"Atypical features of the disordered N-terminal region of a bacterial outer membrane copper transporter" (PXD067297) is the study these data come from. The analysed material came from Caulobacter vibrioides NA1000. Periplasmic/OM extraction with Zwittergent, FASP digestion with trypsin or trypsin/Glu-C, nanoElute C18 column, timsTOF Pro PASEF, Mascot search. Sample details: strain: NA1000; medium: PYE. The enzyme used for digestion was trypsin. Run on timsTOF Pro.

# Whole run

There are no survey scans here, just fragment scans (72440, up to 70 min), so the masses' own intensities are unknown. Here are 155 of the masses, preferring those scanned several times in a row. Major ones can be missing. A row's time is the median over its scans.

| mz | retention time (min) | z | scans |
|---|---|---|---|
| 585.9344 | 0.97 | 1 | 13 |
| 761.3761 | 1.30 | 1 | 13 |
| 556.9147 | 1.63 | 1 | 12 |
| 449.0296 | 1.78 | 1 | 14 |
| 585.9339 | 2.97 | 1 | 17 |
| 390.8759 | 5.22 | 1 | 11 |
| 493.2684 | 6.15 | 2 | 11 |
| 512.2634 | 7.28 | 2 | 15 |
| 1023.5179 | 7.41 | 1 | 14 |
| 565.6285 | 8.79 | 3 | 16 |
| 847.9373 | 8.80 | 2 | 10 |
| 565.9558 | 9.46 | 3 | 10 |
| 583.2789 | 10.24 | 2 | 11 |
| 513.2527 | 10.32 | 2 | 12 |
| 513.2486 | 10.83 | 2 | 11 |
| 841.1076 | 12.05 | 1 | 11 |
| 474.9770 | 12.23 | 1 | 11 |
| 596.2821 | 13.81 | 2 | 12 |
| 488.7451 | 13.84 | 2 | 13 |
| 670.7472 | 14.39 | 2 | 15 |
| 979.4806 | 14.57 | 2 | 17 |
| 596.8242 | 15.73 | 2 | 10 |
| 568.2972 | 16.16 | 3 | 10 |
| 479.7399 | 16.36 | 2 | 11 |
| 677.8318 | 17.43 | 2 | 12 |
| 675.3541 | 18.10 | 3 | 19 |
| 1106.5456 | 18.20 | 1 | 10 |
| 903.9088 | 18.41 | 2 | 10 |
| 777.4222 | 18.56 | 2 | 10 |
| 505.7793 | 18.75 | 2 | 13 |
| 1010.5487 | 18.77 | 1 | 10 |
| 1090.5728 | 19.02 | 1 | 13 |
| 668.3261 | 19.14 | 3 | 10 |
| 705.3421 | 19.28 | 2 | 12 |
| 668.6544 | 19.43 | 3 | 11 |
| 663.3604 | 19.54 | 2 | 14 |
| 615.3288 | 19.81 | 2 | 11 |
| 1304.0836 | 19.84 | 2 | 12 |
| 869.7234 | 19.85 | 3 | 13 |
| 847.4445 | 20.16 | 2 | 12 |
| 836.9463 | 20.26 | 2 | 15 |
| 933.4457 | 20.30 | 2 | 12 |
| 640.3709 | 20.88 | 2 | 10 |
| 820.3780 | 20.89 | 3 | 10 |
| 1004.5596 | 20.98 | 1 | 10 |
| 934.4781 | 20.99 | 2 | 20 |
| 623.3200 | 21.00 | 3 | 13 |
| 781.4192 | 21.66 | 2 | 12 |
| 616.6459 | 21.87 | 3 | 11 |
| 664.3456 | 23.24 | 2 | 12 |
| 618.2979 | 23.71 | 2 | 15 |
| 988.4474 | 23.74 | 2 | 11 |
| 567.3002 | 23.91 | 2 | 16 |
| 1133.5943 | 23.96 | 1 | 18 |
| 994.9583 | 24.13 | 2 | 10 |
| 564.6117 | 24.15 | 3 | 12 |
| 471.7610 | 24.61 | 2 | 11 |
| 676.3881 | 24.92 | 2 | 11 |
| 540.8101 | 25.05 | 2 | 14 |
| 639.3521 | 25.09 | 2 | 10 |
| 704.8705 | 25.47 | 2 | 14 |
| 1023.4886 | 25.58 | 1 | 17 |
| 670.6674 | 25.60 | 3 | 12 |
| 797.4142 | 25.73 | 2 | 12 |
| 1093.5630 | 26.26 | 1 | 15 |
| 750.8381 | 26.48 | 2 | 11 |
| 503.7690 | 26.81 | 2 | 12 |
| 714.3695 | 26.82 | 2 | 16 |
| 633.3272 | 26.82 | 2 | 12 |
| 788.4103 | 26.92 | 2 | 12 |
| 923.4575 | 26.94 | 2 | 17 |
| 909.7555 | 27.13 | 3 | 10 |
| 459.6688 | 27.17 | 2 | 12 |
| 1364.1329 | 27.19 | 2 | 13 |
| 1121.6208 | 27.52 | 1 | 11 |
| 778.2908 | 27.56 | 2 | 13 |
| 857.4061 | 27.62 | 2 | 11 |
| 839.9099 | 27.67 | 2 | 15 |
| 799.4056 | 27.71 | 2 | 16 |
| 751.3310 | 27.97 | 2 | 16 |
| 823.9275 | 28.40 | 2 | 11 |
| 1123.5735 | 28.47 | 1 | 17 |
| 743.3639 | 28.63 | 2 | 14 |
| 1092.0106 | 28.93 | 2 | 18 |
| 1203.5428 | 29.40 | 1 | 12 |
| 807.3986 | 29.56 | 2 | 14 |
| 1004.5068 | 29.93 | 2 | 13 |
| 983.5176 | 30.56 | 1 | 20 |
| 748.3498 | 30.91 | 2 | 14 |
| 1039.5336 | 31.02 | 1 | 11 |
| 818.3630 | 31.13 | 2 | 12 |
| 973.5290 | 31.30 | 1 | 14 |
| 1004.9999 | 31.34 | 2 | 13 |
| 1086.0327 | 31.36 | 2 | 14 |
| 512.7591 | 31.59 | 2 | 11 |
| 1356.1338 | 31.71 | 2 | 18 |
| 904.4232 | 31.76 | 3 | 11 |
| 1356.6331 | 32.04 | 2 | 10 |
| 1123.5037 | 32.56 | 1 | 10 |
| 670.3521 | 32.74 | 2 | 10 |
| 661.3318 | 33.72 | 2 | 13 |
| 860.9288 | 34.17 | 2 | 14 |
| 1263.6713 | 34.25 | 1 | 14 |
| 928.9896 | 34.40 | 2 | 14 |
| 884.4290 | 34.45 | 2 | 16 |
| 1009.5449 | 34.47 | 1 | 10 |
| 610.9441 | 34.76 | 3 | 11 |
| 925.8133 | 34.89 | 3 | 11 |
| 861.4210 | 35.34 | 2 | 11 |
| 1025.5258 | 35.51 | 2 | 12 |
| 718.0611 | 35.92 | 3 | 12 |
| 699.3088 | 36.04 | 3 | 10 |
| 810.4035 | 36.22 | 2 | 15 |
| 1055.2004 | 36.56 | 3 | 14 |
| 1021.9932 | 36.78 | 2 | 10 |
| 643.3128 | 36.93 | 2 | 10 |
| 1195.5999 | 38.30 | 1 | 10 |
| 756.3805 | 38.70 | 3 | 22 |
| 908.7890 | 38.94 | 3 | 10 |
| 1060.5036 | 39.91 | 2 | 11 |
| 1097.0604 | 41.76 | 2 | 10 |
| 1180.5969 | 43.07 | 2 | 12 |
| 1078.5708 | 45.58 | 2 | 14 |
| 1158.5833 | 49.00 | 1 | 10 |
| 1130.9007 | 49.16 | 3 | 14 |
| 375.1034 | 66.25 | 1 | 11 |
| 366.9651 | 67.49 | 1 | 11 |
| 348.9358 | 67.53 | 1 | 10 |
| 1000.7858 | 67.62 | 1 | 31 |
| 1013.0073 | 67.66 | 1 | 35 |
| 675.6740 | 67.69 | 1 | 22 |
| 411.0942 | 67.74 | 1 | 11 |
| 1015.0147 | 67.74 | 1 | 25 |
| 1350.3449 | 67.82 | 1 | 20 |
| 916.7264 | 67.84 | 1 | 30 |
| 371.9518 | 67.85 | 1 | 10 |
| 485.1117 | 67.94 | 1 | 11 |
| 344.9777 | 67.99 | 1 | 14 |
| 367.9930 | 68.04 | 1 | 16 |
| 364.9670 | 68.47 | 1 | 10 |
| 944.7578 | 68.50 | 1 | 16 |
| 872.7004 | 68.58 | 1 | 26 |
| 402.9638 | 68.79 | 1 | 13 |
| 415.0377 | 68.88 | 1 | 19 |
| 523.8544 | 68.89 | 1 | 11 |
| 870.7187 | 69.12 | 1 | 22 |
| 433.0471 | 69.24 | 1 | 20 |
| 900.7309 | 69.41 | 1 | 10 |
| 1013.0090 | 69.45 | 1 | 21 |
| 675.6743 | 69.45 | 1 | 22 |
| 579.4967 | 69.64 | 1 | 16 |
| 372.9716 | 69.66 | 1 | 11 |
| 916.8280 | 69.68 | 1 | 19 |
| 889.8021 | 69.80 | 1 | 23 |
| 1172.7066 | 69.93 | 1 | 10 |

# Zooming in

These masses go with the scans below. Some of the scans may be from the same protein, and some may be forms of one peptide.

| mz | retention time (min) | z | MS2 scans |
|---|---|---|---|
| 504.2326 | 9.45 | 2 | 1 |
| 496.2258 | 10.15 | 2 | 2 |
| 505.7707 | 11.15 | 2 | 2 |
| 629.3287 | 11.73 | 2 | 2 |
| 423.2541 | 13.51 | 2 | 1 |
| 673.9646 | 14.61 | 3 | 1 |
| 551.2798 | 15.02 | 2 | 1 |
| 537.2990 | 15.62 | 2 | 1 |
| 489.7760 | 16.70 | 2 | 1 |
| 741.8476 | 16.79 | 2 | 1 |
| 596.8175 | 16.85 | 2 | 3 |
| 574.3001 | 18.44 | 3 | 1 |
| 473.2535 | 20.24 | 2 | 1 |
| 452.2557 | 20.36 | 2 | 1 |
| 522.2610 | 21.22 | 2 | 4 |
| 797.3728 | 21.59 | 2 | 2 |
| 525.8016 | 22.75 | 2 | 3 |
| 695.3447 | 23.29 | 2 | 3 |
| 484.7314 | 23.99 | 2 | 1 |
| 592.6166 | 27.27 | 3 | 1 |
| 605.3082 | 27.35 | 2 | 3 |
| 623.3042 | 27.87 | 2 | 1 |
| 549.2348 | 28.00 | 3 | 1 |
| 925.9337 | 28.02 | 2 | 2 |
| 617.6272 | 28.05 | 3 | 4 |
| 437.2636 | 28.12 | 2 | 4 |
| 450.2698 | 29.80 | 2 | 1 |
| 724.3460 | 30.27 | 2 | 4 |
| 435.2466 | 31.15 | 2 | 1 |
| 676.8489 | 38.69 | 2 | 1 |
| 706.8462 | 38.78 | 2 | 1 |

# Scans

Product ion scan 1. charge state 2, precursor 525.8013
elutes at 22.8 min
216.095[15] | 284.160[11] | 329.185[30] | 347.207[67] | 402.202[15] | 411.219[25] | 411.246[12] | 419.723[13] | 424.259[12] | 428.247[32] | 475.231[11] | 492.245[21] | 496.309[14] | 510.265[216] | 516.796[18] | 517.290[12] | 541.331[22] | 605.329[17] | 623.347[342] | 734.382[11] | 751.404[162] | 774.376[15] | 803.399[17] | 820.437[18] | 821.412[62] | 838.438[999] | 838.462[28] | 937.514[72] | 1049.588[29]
Ions assigned: y7 (838.438) | y5 (623.347) | y4 (510.265) | y6 (751.404) | y8 (937.514) | y3 (347.207) | y7-NH3 (821.412) | b4 (428.247) | b4-NH3 (411.219) | b5 (541.331) | internal SQLY (492.245) | p-H2O 2+ (516.796) | y7-H2O (820.437) | internal SQ (216.095) | y7 2+ (419.723) | p-NH3 2+ (517.290) | y6-NH3 (734.382)
Proposed sequence: LVSQLYATR, 0.99

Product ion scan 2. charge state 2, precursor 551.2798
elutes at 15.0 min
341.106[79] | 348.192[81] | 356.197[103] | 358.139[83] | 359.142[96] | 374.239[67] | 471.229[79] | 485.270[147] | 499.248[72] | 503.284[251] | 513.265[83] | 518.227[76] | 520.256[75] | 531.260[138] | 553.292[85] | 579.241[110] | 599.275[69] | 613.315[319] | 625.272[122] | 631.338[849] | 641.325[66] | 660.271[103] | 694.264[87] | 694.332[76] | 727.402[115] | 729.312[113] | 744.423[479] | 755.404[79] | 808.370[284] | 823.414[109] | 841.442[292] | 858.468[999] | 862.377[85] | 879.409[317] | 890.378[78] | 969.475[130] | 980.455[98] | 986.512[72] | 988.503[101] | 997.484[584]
Ions assigned: y7 (858.468) | y5 (631.338) | y6 (744.423) | y7-NH3 (841.442) | y4 (503.284) | y4-H2O (485.270) | y6-NH3 (727.402) | b3 (358.139) | b3-NH3 (341.106) | b4 (471.229) | b5 (599.275) | y3 (374.239)
Proposed sequence: NENIQELNK, 0.99

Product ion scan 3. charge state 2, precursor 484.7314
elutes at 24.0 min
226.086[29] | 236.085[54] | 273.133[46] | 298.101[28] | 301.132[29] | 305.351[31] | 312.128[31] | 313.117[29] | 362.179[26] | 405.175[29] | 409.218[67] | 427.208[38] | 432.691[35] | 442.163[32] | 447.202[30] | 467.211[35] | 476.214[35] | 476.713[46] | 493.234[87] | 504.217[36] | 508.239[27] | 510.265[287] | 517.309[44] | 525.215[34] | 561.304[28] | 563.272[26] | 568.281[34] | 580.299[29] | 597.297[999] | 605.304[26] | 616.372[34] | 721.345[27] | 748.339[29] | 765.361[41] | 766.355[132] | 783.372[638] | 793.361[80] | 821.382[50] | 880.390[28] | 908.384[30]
Ions assigned: y5 (597.297) | y6 (783.372) | y4 (510.265) | y6-NH3 (766.355) | y4-NH3 (493.234) | y3 (409.218) | internal NW-CO (273.133) | y6-H2O (765.361) | p-NH3 2+ (476.214) | internal NW (301.132) | y7-NH3 (880.390)
Proposed sequence: ANWSTSFR, 0.99

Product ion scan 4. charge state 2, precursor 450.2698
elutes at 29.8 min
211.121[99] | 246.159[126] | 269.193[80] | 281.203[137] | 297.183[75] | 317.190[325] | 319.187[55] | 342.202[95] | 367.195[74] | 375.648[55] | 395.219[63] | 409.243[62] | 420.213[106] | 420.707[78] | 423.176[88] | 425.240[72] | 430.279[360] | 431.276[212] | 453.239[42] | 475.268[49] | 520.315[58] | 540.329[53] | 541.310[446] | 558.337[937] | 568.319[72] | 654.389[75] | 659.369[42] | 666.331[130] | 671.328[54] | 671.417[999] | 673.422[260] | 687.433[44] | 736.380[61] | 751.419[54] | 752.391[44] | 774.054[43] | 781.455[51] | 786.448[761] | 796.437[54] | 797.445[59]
Ions assigned: y6 (671.417) | y5 (558.337) | y7 (786.448) | y5-NH3 (541.310) | y4 (430.279) | y3 (317.190) | y2 (246.159) | b3 (342.202) | b6 (654.389) | b4-NH3 (453.239)
Proposed sequence: LDLQLAAR, 0.99

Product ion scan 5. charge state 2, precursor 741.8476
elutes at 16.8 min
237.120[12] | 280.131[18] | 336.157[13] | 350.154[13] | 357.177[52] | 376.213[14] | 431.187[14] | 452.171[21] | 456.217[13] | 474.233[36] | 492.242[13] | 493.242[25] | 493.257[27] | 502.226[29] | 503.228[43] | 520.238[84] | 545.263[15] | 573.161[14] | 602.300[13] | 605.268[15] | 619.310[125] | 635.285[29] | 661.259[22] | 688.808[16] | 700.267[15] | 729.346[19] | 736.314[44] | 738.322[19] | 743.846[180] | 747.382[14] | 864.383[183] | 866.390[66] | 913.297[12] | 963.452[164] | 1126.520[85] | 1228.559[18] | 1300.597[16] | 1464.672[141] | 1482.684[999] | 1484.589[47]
Ions assigned: p (1482.684) | y9 (864.383) | y10 (963.452) | b6 (619.310) | y11 (1126.520) | b5 (520.238) | b4 (357.177) | y6 (635.285) | b5-H2O (502.226) | b8-H2O (729.346) | internal ATY (336.157) | a5 (492.242)
Proposed sequence: PSATYVGATC[Carbamidomethyl]EAAGK, 0.90

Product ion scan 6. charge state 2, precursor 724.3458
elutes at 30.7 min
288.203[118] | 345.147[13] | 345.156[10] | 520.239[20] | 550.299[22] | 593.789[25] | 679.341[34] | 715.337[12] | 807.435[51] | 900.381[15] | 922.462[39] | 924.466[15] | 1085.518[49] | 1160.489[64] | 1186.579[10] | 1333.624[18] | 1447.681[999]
Ions assigned: p (1447.681) | y2 (288.203) | b10 (1160.489) | y6 (807.435) | y8 (1085.518) | y7 (922.462) | y5 (679.341) | y9 2+ (593.789) | y4 (550.299) | internal DKEF (520.239) | p-H2O 2+ (715.337) | b4-H2O (345.156) | y9 (1186.579)
Proposed sequence: GGFTYDKEFDIR, 0.99

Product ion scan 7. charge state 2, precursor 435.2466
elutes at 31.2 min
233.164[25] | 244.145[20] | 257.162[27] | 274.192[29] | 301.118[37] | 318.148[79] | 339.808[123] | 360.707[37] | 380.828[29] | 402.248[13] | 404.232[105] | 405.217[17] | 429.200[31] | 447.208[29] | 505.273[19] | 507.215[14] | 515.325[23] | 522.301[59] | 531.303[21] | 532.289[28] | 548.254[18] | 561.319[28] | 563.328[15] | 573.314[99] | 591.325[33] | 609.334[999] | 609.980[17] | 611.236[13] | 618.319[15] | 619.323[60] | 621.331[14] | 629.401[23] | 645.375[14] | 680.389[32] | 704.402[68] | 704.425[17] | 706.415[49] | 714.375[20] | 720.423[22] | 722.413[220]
Ions assigned: y5 (609.334) | y6 (722.413) | y3-NH3 (404.232) | y6-H2O (704.402) | y4 (522.301) | y5-H2O (591.325) | y2 (274.192) | y2-NH3 (257.162) | a2 (233.164) | y4-NH3 (505.273)
Proposed sequence: FLSTFVR, 0.99

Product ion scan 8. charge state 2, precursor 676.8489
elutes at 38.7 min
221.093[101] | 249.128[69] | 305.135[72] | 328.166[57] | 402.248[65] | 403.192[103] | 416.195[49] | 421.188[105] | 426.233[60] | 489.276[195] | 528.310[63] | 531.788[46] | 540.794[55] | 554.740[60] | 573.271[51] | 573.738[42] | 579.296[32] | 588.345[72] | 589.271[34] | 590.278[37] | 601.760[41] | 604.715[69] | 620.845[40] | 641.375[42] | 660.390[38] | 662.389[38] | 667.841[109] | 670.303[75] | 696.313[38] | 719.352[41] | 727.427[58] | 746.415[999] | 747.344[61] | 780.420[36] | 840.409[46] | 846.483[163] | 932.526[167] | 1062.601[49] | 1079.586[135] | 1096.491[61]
Ions assigned: y7 (746.415) | y4 (489.276) | y9 (932.526) | y10 (1079.586) | p-H2O 2+ (667.841) | b3 (421.188) | y5 (588.345) | y3 (402.248) | b7-H2O (747.344) | y10-NH3 2+ (531.788) | y6-H2O (641.375) | b5-H2O (589.271)
Proposed sequence: SWFSVSAVSVQR, 0.99

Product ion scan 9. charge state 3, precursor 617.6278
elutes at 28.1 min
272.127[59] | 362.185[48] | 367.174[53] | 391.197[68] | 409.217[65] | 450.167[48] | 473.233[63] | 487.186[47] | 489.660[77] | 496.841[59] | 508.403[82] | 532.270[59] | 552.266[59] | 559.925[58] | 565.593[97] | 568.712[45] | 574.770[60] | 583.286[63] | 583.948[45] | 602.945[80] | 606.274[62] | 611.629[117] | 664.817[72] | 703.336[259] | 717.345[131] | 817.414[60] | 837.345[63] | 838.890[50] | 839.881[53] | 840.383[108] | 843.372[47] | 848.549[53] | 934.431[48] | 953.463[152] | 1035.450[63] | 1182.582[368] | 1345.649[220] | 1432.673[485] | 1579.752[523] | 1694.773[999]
Ions assigned: y15 (1694.773) | y14 (1579.752) | y13 (1432.673) | y11 (1182.582) | y7 (703.336) | y12 (1345.649) | y9 (953.463) | p-H2O 3+ (611.629) | y15 3+ (565.593) | y12-NH3 2+ (664.817) | y11-NH3 2+ (583.286) | b9 (1035.450) | y6 (606.274) | b10 2+ (574.770) | b3 (272.127) | y10-H2O 2+ (532.270) | internal TQH (367.174) | b16 2+ (838.890)
Proposed sequence: GVDFSYTQHLPESSAGR, 0.99

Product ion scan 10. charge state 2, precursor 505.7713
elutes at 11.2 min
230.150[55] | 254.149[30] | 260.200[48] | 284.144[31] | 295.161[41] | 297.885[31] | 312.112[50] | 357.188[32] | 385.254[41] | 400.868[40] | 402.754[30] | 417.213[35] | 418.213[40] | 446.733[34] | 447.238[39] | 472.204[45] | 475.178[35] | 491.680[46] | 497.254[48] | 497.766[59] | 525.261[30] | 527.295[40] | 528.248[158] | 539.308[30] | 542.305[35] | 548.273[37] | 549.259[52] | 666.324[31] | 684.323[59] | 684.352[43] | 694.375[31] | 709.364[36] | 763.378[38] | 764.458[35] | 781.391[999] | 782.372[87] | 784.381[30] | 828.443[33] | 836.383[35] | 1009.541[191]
Ions assigned: y7 (781.391) | y4 (528.248) | b2 (230.150) | p-NH3 2+ (497.254) | y6 (684.352) | y7-H2O (763.378) | internal PGVY (417.213) | y8-NH3 2+ (446.733) | y6-H2O (666.324) | internal PGV (254.149)
Proposed sequence: TKPGVYMSK, 0.90

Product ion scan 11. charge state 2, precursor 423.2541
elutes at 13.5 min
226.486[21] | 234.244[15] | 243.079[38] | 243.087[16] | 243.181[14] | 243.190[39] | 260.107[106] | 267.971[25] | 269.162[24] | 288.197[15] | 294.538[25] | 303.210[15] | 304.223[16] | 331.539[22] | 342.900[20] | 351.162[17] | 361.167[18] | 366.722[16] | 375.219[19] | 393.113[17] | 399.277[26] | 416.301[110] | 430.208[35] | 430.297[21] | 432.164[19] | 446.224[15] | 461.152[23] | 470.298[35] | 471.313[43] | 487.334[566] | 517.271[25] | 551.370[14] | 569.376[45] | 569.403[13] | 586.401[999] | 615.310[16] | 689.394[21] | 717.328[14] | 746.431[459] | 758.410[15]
Ions assigned: y5 (586.401) | y4 (487.334) | y6 (746.431) | y3 (416.301) | b2 (260.107) | y5-NH3 (569.376) | b4 (430.208) | y3-NH3 (399.277) | y2 (303.210)
Proposed sequence: VC[Carbamidomethyl]VALKR, 0.99

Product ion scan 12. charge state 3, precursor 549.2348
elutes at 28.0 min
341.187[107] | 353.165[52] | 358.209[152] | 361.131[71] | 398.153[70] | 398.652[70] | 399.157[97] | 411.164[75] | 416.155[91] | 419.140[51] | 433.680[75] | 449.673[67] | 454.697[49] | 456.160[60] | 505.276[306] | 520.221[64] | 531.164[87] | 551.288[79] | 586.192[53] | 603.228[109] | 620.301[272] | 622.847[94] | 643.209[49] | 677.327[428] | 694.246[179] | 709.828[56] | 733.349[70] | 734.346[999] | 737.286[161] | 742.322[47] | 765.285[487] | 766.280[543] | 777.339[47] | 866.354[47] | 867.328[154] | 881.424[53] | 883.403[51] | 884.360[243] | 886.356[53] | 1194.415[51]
Ions assigned: y7 (734.346) | b6 (765.285) | y6 (677.327) | y4 (505.276) | y5 (620.301) | b5 (694.246) | a6 (737.286) | y3 (358.209) | y3-NH3 (341.187) | b3 (416.155) | b3-H2O (398.153) | y8 (881.424)
Proposed sequence: YDHYDAFGGDFNPK, 0.99

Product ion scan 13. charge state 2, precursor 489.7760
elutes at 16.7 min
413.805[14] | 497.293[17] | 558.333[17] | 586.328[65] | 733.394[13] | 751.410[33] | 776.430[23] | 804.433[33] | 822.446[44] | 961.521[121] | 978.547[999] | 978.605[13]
Ions assigned: p (978.547) | b6 (586.328) | y8 (822.446) | b8 (804.433) | y7 (751.410) | a6 (558.333) | b7 (733.394)
Proposed sequence: RASISAFAR, 0.90

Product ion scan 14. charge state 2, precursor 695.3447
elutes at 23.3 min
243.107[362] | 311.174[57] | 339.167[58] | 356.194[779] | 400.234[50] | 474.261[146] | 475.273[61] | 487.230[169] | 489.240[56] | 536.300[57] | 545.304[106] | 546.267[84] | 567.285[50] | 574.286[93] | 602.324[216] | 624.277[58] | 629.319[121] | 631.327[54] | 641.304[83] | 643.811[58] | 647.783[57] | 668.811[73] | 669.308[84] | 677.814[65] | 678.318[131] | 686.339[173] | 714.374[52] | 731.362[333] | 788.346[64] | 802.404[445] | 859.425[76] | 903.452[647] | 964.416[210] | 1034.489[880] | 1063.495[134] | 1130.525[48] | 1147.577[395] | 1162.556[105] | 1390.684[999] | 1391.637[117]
Ions assigned: y10 (1034.489) | b3 (356.194) | y9 (903.452) | y8 (802.404) | y11 (1147.577) | b2 (243.107) | y7 (731.362) | y6 (602.324) | p-H2O 2+ (686.339) | b4 (487.230) | y4 (474.261) | y12-H2O 2+ (629.319) | y5 (545.304) | y11 2+ (574.286) | b6-H2O (641.304) | b7 (788.346) | b3-NH3 (339.167)
Proposed sequence: NQIMTAEGAVEAR, 0.99

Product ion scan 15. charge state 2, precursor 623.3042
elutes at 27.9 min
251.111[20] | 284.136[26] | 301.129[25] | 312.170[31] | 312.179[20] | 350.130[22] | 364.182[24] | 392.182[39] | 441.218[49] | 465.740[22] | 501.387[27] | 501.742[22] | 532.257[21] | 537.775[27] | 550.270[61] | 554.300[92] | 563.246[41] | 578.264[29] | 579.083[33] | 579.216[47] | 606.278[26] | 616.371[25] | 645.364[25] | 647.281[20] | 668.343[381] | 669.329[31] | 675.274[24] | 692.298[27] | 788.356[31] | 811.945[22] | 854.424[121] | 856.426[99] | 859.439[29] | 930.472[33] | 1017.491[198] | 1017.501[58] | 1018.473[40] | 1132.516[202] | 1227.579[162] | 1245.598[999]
Ions assigned: p (1245.598) | y5 (668.343) | y8 (1132.516) | y7 (1017.491) | y6 (854.424) | y4 (554.300) | y3 (441.218) | internal DYWN (579.216) | b3 (392.182) | b6-NH3 (788.356) | b4 (578.264) | b5 (692.298) | b5-NH3 (675.274) | a3 (364.182) | y2 (312.179)
Proposed sequence: LDYWNIEHR, 0.99

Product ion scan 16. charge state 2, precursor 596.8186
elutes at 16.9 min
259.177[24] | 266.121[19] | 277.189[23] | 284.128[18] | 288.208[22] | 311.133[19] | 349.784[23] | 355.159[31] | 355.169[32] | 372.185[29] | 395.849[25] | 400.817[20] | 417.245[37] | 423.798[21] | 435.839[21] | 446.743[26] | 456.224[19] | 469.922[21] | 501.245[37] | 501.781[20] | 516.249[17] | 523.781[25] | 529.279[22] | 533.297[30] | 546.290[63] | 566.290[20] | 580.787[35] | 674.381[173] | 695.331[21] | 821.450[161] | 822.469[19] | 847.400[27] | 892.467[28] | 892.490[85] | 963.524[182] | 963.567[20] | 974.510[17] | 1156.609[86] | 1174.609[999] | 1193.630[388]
Ions assigned: y8 (963.524) | y5 (674.381) | y6 (821.450) | y7 (892.490) | y4 (546.290) | b5-H2O (501.245) | y3 (417.245) | b4-NH3 (355.159) | b4 (372.185) | y7 2+ (446.743) | y9-H2O 2+ (523.781) | y2 (288.208) | b3-NH3 (284.128)
Proposed sequence: QTAAFKEELR, 0.99

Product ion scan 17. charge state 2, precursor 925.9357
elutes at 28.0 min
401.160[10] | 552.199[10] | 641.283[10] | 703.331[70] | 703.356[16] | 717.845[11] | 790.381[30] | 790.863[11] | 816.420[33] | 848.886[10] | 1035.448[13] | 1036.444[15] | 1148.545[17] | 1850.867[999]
Ions assigned: p (1850.867) | y7 (703.331) | y8 (816.420) | y14 2+ (790.381) | b10 (1148.545) | b9 isotope (1036.444) | b9 (1035.448)
Proposed sequence: GVDFSYTQHLPESSAGR, 0.60 or something else, 0.40

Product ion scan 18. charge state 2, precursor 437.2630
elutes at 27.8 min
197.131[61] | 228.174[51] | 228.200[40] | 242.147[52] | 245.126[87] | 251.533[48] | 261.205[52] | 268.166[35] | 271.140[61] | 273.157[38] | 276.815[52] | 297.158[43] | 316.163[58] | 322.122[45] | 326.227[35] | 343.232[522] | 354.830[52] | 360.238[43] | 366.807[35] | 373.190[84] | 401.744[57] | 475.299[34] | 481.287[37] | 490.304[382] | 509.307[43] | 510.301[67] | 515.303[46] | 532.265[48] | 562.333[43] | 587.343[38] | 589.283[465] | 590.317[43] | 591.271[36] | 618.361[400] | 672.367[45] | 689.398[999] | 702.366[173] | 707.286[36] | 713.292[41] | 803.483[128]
Ions assigned: y7 (689.398) | y3 (343.232) | y6 (618.361) | y4 (490.304) | internal FP (245.126) | internal GAFP (373.190) | internal AFP (316.163) | y8 2+ (401.744) | a3 (228.174) | y7-NH3 (672.367)
Proposed sequence: ALAGAFPVK, 0.99

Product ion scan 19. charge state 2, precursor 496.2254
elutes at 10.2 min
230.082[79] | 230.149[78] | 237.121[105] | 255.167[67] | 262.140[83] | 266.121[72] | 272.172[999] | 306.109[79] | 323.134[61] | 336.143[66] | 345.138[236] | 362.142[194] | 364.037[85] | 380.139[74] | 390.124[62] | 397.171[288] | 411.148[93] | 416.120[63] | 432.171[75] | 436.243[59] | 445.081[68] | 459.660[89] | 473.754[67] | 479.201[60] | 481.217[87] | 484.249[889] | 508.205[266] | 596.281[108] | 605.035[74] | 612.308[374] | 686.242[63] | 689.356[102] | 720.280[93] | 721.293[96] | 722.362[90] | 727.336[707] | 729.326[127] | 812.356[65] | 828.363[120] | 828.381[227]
Ions assigned: y2 (272.172) | y4 (484.249) | y6 (727.336) | y5 (612.308) | b4 (508.205) | internal TDQ (345.138) | y7 (828.381) | a2 (237.121) | b6 (720.280) | b3 (380.139)
Proposed sequence: YTDQPDPR, 0.99

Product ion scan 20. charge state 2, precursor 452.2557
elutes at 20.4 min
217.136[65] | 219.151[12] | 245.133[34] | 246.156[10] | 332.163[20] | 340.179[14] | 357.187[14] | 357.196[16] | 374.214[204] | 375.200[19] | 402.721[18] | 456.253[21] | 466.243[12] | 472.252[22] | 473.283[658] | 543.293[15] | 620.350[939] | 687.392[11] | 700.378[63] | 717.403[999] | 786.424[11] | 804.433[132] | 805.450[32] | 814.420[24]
Ions assigned: y6 (717.403) | y5 (620.350) | y4 (473.283) | y3 (374.214) | y7 (804.433) | y6-NH3 (700.378) | internal PFVQ (472.252) | y4-NH3 (456.253) | internal SPF (332.163) | internal FVQ (375.200) | y7 2+ (402.721) | internal PFVQA (543.293) | y3-NH3 (357.187) | y7-H2O (786.424) | y2 (246.156)
Proposed sequence: VSPFVQAR, 0.99

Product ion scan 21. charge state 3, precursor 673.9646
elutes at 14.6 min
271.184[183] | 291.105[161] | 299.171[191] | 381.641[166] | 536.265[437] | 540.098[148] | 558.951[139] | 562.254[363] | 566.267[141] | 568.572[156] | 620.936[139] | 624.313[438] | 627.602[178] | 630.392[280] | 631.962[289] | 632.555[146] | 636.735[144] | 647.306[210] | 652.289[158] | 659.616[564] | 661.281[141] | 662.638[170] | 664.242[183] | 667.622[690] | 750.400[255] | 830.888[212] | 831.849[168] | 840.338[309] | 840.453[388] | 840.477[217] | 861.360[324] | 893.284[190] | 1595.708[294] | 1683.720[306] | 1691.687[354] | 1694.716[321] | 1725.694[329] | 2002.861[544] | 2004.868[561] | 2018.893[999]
Ions assigned: no ion series assigned
Proposed sequence: no confident match

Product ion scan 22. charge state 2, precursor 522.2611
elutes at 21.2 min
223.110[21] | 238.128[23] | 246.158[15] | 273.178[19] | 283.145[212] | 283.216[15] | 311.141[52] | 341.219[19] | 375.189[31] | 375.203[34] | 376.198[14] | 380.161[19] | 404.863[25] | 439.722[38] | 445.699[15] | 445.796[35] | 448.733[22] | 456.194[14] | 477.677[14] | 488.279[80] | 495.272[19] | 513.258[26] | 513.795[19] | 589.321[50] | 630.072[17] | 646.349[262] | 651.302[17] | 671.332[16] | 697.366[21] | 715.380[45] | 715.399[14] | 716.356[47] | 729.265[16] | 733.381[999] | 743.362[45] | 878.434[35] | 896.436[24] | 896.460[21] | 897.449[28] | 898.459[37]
Ions assigned: y7 (733.381) | y6 (646.349) | a2 (283.145) | y4 (488.279) | b2 (311.141) | y5 (589.321) | y7-NH3 (716.356) | y7-H2O (715.380) | y8-H2O 2+ (439.722) | y8-H2O (878.434) | y3 (375.203) | p-H2O 2+ (513.258) | y8 (896.436) | y8 2+ (448.733) | b3-H2O (380.161) | b6-H2O (651.302) | y2 (246.158)
Proposed sequence: FYSGTLEAR, 0.99

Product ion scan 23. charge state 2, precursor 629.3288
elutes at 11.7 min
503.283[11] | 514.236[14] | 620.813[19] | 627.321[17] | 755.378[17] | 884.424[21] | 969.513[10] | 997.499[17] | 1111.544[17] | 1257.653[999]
Relative to scan 2, the neutral mass is about 156.10 Da heavier. Shared peaks include that scan's y4. Shifted by that mass: that scan's b3 to 514.236 (b4 here), b4 to 627.321 (b5 here), b5 to 755.378 (b6 here).
Ions assigned: p (1257.653) | b7 (884.424) | p-NH3 2+ (620.813) | b5 (627.321) | b8 (997.499) | b9 (1111.544) | b6 (755.378) | b4 (514.236) | y4 (503.283) | a8 (969.513)
Proposed sequence: RNENIQELNK, 0.90

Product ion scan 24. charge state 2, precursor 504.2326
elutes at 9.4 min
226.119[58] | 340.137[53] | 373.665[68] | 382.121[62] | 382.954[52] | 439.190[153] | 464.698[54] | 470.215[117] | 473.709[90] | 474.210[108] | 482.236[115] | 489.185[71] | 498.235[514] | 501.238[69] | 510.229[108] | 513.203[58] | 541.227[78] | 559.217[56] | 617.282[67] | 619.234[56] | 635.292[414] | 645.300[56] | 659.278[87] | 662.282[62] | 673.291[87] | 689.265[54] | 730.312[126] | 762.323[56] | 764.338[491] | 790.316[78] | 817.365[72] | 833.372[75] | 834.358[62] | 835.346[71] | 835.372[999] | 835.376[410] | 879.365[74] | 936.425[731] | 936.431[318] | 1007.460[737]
Ions assigned: p (1007.460) | y8 (936.425) | y4 (498.235) | y6 (764.338) | y5 (635.292) | y7 (835.376) | internal TAEH (439.190) | b7 (730.312) | a5 (482.236) | b5 (510.229) | b6 (673.291) | y7-H2O (817.365) | y6-H2O 2+ (373.665) | b3-H2O (226.119) | a6 (645.300)
Proposed sequence: ATAEHYGMK, 0.99

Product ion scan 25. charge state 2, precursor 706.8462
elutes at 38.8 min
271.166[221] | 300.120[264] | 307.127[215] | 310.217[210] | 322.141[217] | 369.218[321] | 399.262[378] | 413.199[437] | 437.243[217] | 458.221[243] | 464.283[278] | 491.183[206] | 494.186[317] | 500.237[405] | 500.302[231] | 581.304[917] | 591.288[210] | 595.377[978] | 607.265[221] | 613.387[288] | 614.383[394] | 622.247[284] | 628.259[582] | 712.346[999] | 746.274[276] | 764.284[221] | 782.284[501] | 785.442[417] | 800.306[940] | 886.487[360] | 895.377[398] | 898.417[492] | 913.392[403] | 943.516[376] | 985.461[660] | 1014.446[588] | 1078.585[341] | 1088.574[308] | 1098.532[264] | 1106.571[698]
Ions assigned: b6-H2O (595.377) | y8 (800.306) | b11 (1106.571) | y10 (1014.446) | y6 (628.259) | y8-H2O (782.284) | b8 (785.442) | y9 (913.392) | y9-H2O (895.377) | b4 (399.262) | b10 (943.516) | b9 (886.487) | a11 (1078.585) | b11-H2O (1088.574) | b6 (613.387) | b5 (500.302) | internal TGY (322.141) | y3 (307.127) | b3-H2O (310.217)
Proposed sequence: LTLATLGDTGYSSN, 0.99

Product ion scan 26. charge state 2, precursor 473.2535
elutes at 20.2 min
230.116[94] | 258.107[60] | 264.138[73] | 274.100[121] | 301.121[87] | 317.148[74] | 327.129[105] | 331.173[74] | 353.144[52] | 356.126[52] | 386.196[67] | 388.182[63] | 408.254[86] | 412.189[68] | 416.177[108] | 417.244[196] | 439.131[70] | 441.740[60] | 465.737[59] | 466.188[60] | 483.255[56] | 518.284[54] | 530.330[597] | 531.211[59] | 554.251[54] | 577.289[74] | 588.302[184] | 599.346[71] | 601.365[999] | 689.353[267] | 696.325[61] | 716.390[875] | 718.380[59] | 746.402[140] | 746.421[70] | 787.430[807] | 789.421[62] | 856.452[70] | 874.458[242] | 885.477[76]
Ions assigned: y5 (601.365) | y6 (716.390) | y7 (787.430) | y4 (530.330) | y8 (874.458) | y3 (417.244) | internal SAD (274.100) | b5 (416.177) | b4-H2O (327.129) | b3 (230.116) | y8-H2O (856.452) | a5 (388.182) | internal ADA (258.107)
Proposed sequence: ASADALIER, 0.99

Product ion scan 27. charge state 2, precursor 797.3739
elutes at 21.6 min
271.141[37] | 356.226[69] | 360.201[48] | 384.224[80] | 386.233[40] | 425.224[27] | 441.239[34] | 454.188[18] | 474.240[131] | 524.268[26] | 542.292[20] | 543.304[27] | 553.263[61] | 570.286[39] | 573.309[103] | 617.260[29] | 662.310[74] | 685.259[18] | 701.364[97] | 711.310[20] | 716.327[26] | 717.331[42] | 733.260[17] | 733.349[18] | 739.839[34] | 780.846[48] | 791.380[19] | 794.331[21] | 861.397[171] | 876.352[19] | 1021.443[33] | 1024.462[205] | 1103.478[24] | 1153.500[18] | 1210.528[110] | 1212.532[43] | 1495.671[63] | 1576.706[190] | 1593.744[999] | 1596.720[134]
Ions assigned: p (1593.744) | y8 (1024.462) | y7 (861.397) | y4 (474.240) | y10 (1210.528) | y5 (573.309) | y6 (701.364) | b4 (384.224) | y11 2+ (662.310) | a4 (356.226) | b6-NH3 (553.263) | y3 (360.201) | b6 (570.286) | b3 (271.141) | b5 (441.239) | b9 (1021.443) | b7-NH3 (716.327) | b10-NH3 (1103.478) | a6 (542.292) | b8-NH3 (876.352) | y9 (1153.500) | b7 (733.349)
Proposed sequence: VGNLGEYC[Carbamidomethyl]QVNANR, 0.99

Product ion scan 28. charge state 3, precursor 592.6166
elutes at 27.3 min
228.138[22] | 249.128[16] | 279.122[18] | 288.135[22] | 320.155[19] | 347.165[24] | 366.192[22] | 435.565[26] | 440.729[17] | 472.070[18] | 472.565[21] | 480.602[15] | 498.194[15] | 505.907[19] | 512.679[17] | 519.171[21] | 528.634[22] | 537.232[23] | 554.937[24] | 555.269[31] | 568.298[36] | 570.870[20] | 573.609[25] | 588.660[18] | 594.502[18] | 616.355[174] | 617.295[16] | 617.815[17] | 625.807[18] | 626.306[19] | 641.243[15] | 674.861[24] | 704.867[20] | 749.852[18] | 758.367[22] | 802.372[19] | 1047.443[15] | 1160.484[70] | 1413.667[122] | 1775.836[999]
Compared with scan 6, this peptide measures about 328.15 Da heavier. Shared peaks include that scan's b10. Shifted by that mass: scan 6's y2 to 616.355 (y5 here), y8 to 1413.667 (y11 here).
Ions assigned: p (1775.836) | y5 (616.355) | y11 (1413.667) | b10 (1160.484) | y9 2+ (568.298) | y14 3+ (573.609) | y3 (347.165) | y6 2+ (366.192) | y10 2+ isotope (626.306) | y10 2+ (625.807) | y10-NH3 2+ (617.295)
Proposed sequence: GGFTYDKEFDIRGDR, 0.90

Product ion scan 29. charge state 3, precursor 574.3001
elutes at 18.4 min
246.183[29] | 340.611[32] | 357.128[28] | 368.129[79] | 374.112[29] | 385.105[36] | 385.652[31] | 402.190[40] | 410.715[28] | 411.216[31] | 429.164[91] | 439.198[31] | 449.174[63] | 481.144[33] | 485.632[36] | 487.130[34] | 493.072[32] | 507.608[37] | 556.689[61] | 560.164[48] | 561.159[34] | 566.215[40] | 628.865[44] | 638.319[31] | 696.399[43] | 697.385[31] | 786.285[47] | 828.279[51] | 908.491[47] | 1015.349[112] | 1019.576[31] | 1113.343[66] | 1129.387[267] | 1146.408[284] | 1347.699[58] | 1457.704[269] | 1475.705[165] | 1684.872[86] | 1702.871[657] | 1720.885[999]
Ions assigned: p (1720.885) | b13-H2O (1457.704) | b13 (1475.705) | b4-H2O (449.174) | y12 2+ (696.399) | y13 3+ (507.608) | y2 (246.183)
Proposed sequence: EAEHTIRPIPTDDVK, 0.60 or something else, 0.40

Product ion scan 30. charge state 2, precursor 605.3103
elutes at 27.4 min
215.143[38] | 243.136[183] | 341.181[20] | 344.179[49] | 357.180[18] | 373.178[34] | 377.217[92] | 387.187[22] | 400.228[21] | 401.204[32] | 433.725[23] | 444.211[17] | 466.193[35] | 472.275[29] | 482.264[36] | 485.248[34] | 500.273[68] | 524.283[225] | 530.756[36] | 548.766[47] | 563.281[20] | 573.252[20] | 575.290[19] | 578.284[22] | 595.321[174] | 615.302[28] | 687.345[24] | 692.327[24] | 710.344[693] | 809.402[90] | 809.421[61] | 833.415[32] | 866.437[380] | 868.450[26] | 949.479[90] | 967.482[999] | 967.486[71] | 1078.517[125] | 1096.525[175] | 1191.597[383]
Ions assigned: y6 (710.344) | y8 (866.437) | y4 (524.283) | b2 (243.136) | y10 (1096.525) | y5 (595.321) | y10-H2O (1078.517) | y3 (377.217) | y9-H2O (949.479) | y9 (967.486) | b5 (500.273) | y7 (809.421) | b3 (344.179) | y10 2+ (548.766) | a2 (215.143) | b5-H2O (482.264) | b4 (401.204) | b8 (833.415) | a5 (472.275) | b6 (615.302) | y6-H2O (692.327) | y8 2+ (433.725) | internal ETGV (387.187) | y5-NH3 (578.284)
Proposed sequence: IETGVDAFTTR, 0.99

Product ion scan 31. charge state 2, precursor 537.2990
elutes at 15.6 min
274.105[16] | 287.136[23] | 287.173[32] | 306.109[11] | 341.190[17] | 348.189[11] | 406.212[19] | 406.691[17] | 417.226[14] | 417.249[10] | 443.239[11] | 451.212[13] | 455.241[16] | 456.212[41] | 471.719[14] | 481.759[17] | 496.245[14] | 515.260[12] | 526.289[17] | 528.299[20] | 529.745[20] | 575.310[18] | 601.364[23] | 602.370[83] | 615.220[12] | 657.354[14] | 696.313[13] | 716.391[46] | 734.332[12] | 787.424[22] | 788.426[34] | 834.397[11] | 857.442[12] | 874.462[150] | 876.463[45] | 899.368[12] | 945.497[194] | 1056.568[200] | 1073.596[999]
Compared with scan 26, this peptide measures about 128.09 Da heavier. Shared peaks include scan 26's y3, y5, y6, y7 and y8.
Ions assigned: p (1073.596) | y9 (945.497) | y8 (874.462) | y6 (716.391) | b5-NH3 (456.212) | b3 (287.173) | y2-NH3 (287.136) | y5 (601.364) | y7 (787.424) | p-H2O 2+ (528.299) | b7 (657.354) | y8-NH3 (857.442) | y3 (417.249)
Proposed sequence: KASADALIER, 0.99

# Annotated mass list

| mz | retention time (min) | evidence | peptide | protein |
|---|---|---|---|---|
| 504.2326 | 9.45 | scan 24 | ATAEHYGMK | dnaA |
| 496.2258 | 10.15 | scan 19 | YTDQPDPR | TonB-dependent receptor (A0A0H3C5V2) |
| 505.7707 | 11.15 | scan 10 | TKPGVYMSK | AmpG protein (A0A0H3C4J9) |
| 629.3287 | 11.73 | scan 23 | RNENIQELNK | lptD |
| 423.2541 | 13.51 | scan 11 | VC[Carbamidomethyl]VALKR | dnaA |
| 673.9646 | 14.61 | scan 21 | unknown | - |
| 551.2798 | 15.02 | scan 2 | NENIQELNK | lptD |
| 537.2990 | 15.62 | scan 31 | KASADALIER | TonB-dependent receptor (A0A0H3C5V2) |
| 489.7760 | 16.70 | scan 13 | RASISAFAR | TonB-dependent receptor (A0A0H3C5V2) |
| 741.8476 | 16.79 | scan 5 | PSATYVGATC[Carbamidomethyl]EAAGK | TonB-dependent receptor (A0A0H3C5V2) |
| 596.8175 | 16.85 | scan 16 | QTAAFKEELR | dnaA |
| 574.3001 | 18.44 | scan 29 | EAEHTIRPIPTDDVK (uncertain) | AmpG protein (A0A0H3C4J9), if the peptide is right |
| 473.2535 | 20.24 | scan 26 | ASADALIER | TonB-dependent receptor (A0A0H3C5V2) |
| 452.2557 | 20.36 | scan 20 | VSPFVQAR | lptD |
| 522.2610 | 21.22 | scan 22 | FYSGTLEAR | lptD |
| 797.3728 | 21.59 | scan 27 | VGNLGEYC[Carbamidomethyl]QVNANR | TonB-dependent receptor (A0A0H3C5V2) |
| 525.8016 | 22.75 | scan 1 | LVSQLYATR | lptD |
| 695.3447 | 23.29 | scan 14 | NQIMTAEGAVEAR | lptD |
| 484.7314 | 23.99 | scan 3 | ANWSTSFR | TonB-dependent receptor (A0A0H3C5V2) |
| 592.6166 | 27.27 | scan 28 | GGFTYDKEFDIRGDR | lptD |
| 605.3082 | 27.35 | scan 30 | IETGVDAFTTR | lptD |
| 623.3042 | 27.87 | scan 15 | LDYWNIEHR | TonB-dependent receptor (A0A0H3C5V2) |
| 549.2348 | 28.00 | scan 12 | YDHYDAFGGDFNPK | TonB-dependent receptor (A0A0H3C5V2) |
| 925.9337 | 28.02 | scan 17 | GVDFSYTQHLPESSAGR (uncertain) | TonB-dependent receptor (A0A0H3C5V2), if the peptide is right |
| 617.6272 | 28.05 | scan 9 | GVDFSYTQHLPESSAGR | TonB-dependent receptor (A0A0H3C5V2) |
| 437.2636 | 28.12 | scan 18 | ALAGAFPVK | TonB-dependent receptor (A0A0H3C5V2) |
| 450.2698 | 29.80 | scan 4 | LDLQLAAR | TonB-dependent receptor (A0A0H3C5V2) |
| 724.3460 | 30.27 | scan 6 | GGFTYDKEFDIR | lptD |
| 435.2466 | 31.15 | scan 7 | FLSTFVR | dnaA |
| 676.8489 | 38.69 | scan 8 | SWFSVSAVSVQR | lptD |
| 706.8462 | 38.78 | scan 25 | LTLATLGDTGYSSN | lptD |

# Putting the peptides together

- Scans 1, 2, 6, 8, 14, 20, 22, 23, 25, 28 and 30: 11 peptides of LPS-assembly protein LptD (lptD, A0A0H3CA88). These scans cover residues 82-94, 167-176, 293-316, 375-383, 388-399, 497-504, 692-702 and 796-809 of its 809 residues.
- Scans 3, 4, 5, 9, 12, 13, 15, 18, 19, 26, 27 and 31: 12 peptides of TonB-dependent receptor (CCNA_00615, A0A0H3C5V2). These scans cover residues 170-178, 322-335, 504-518, 631-652, 667-674, 746-754, 768-776, 812-828, 844-853 and 888-895 of its 972 residues. Scan 17 may belong here too.
- Scans 7, 11, 16 and 24: 4 peptides of Chromosomal replication initiator protein DnaA (dnaA, B8GWW5). These scans cover residues 30-36, 223-229, 235-244 and 405-413 of its 490 residues.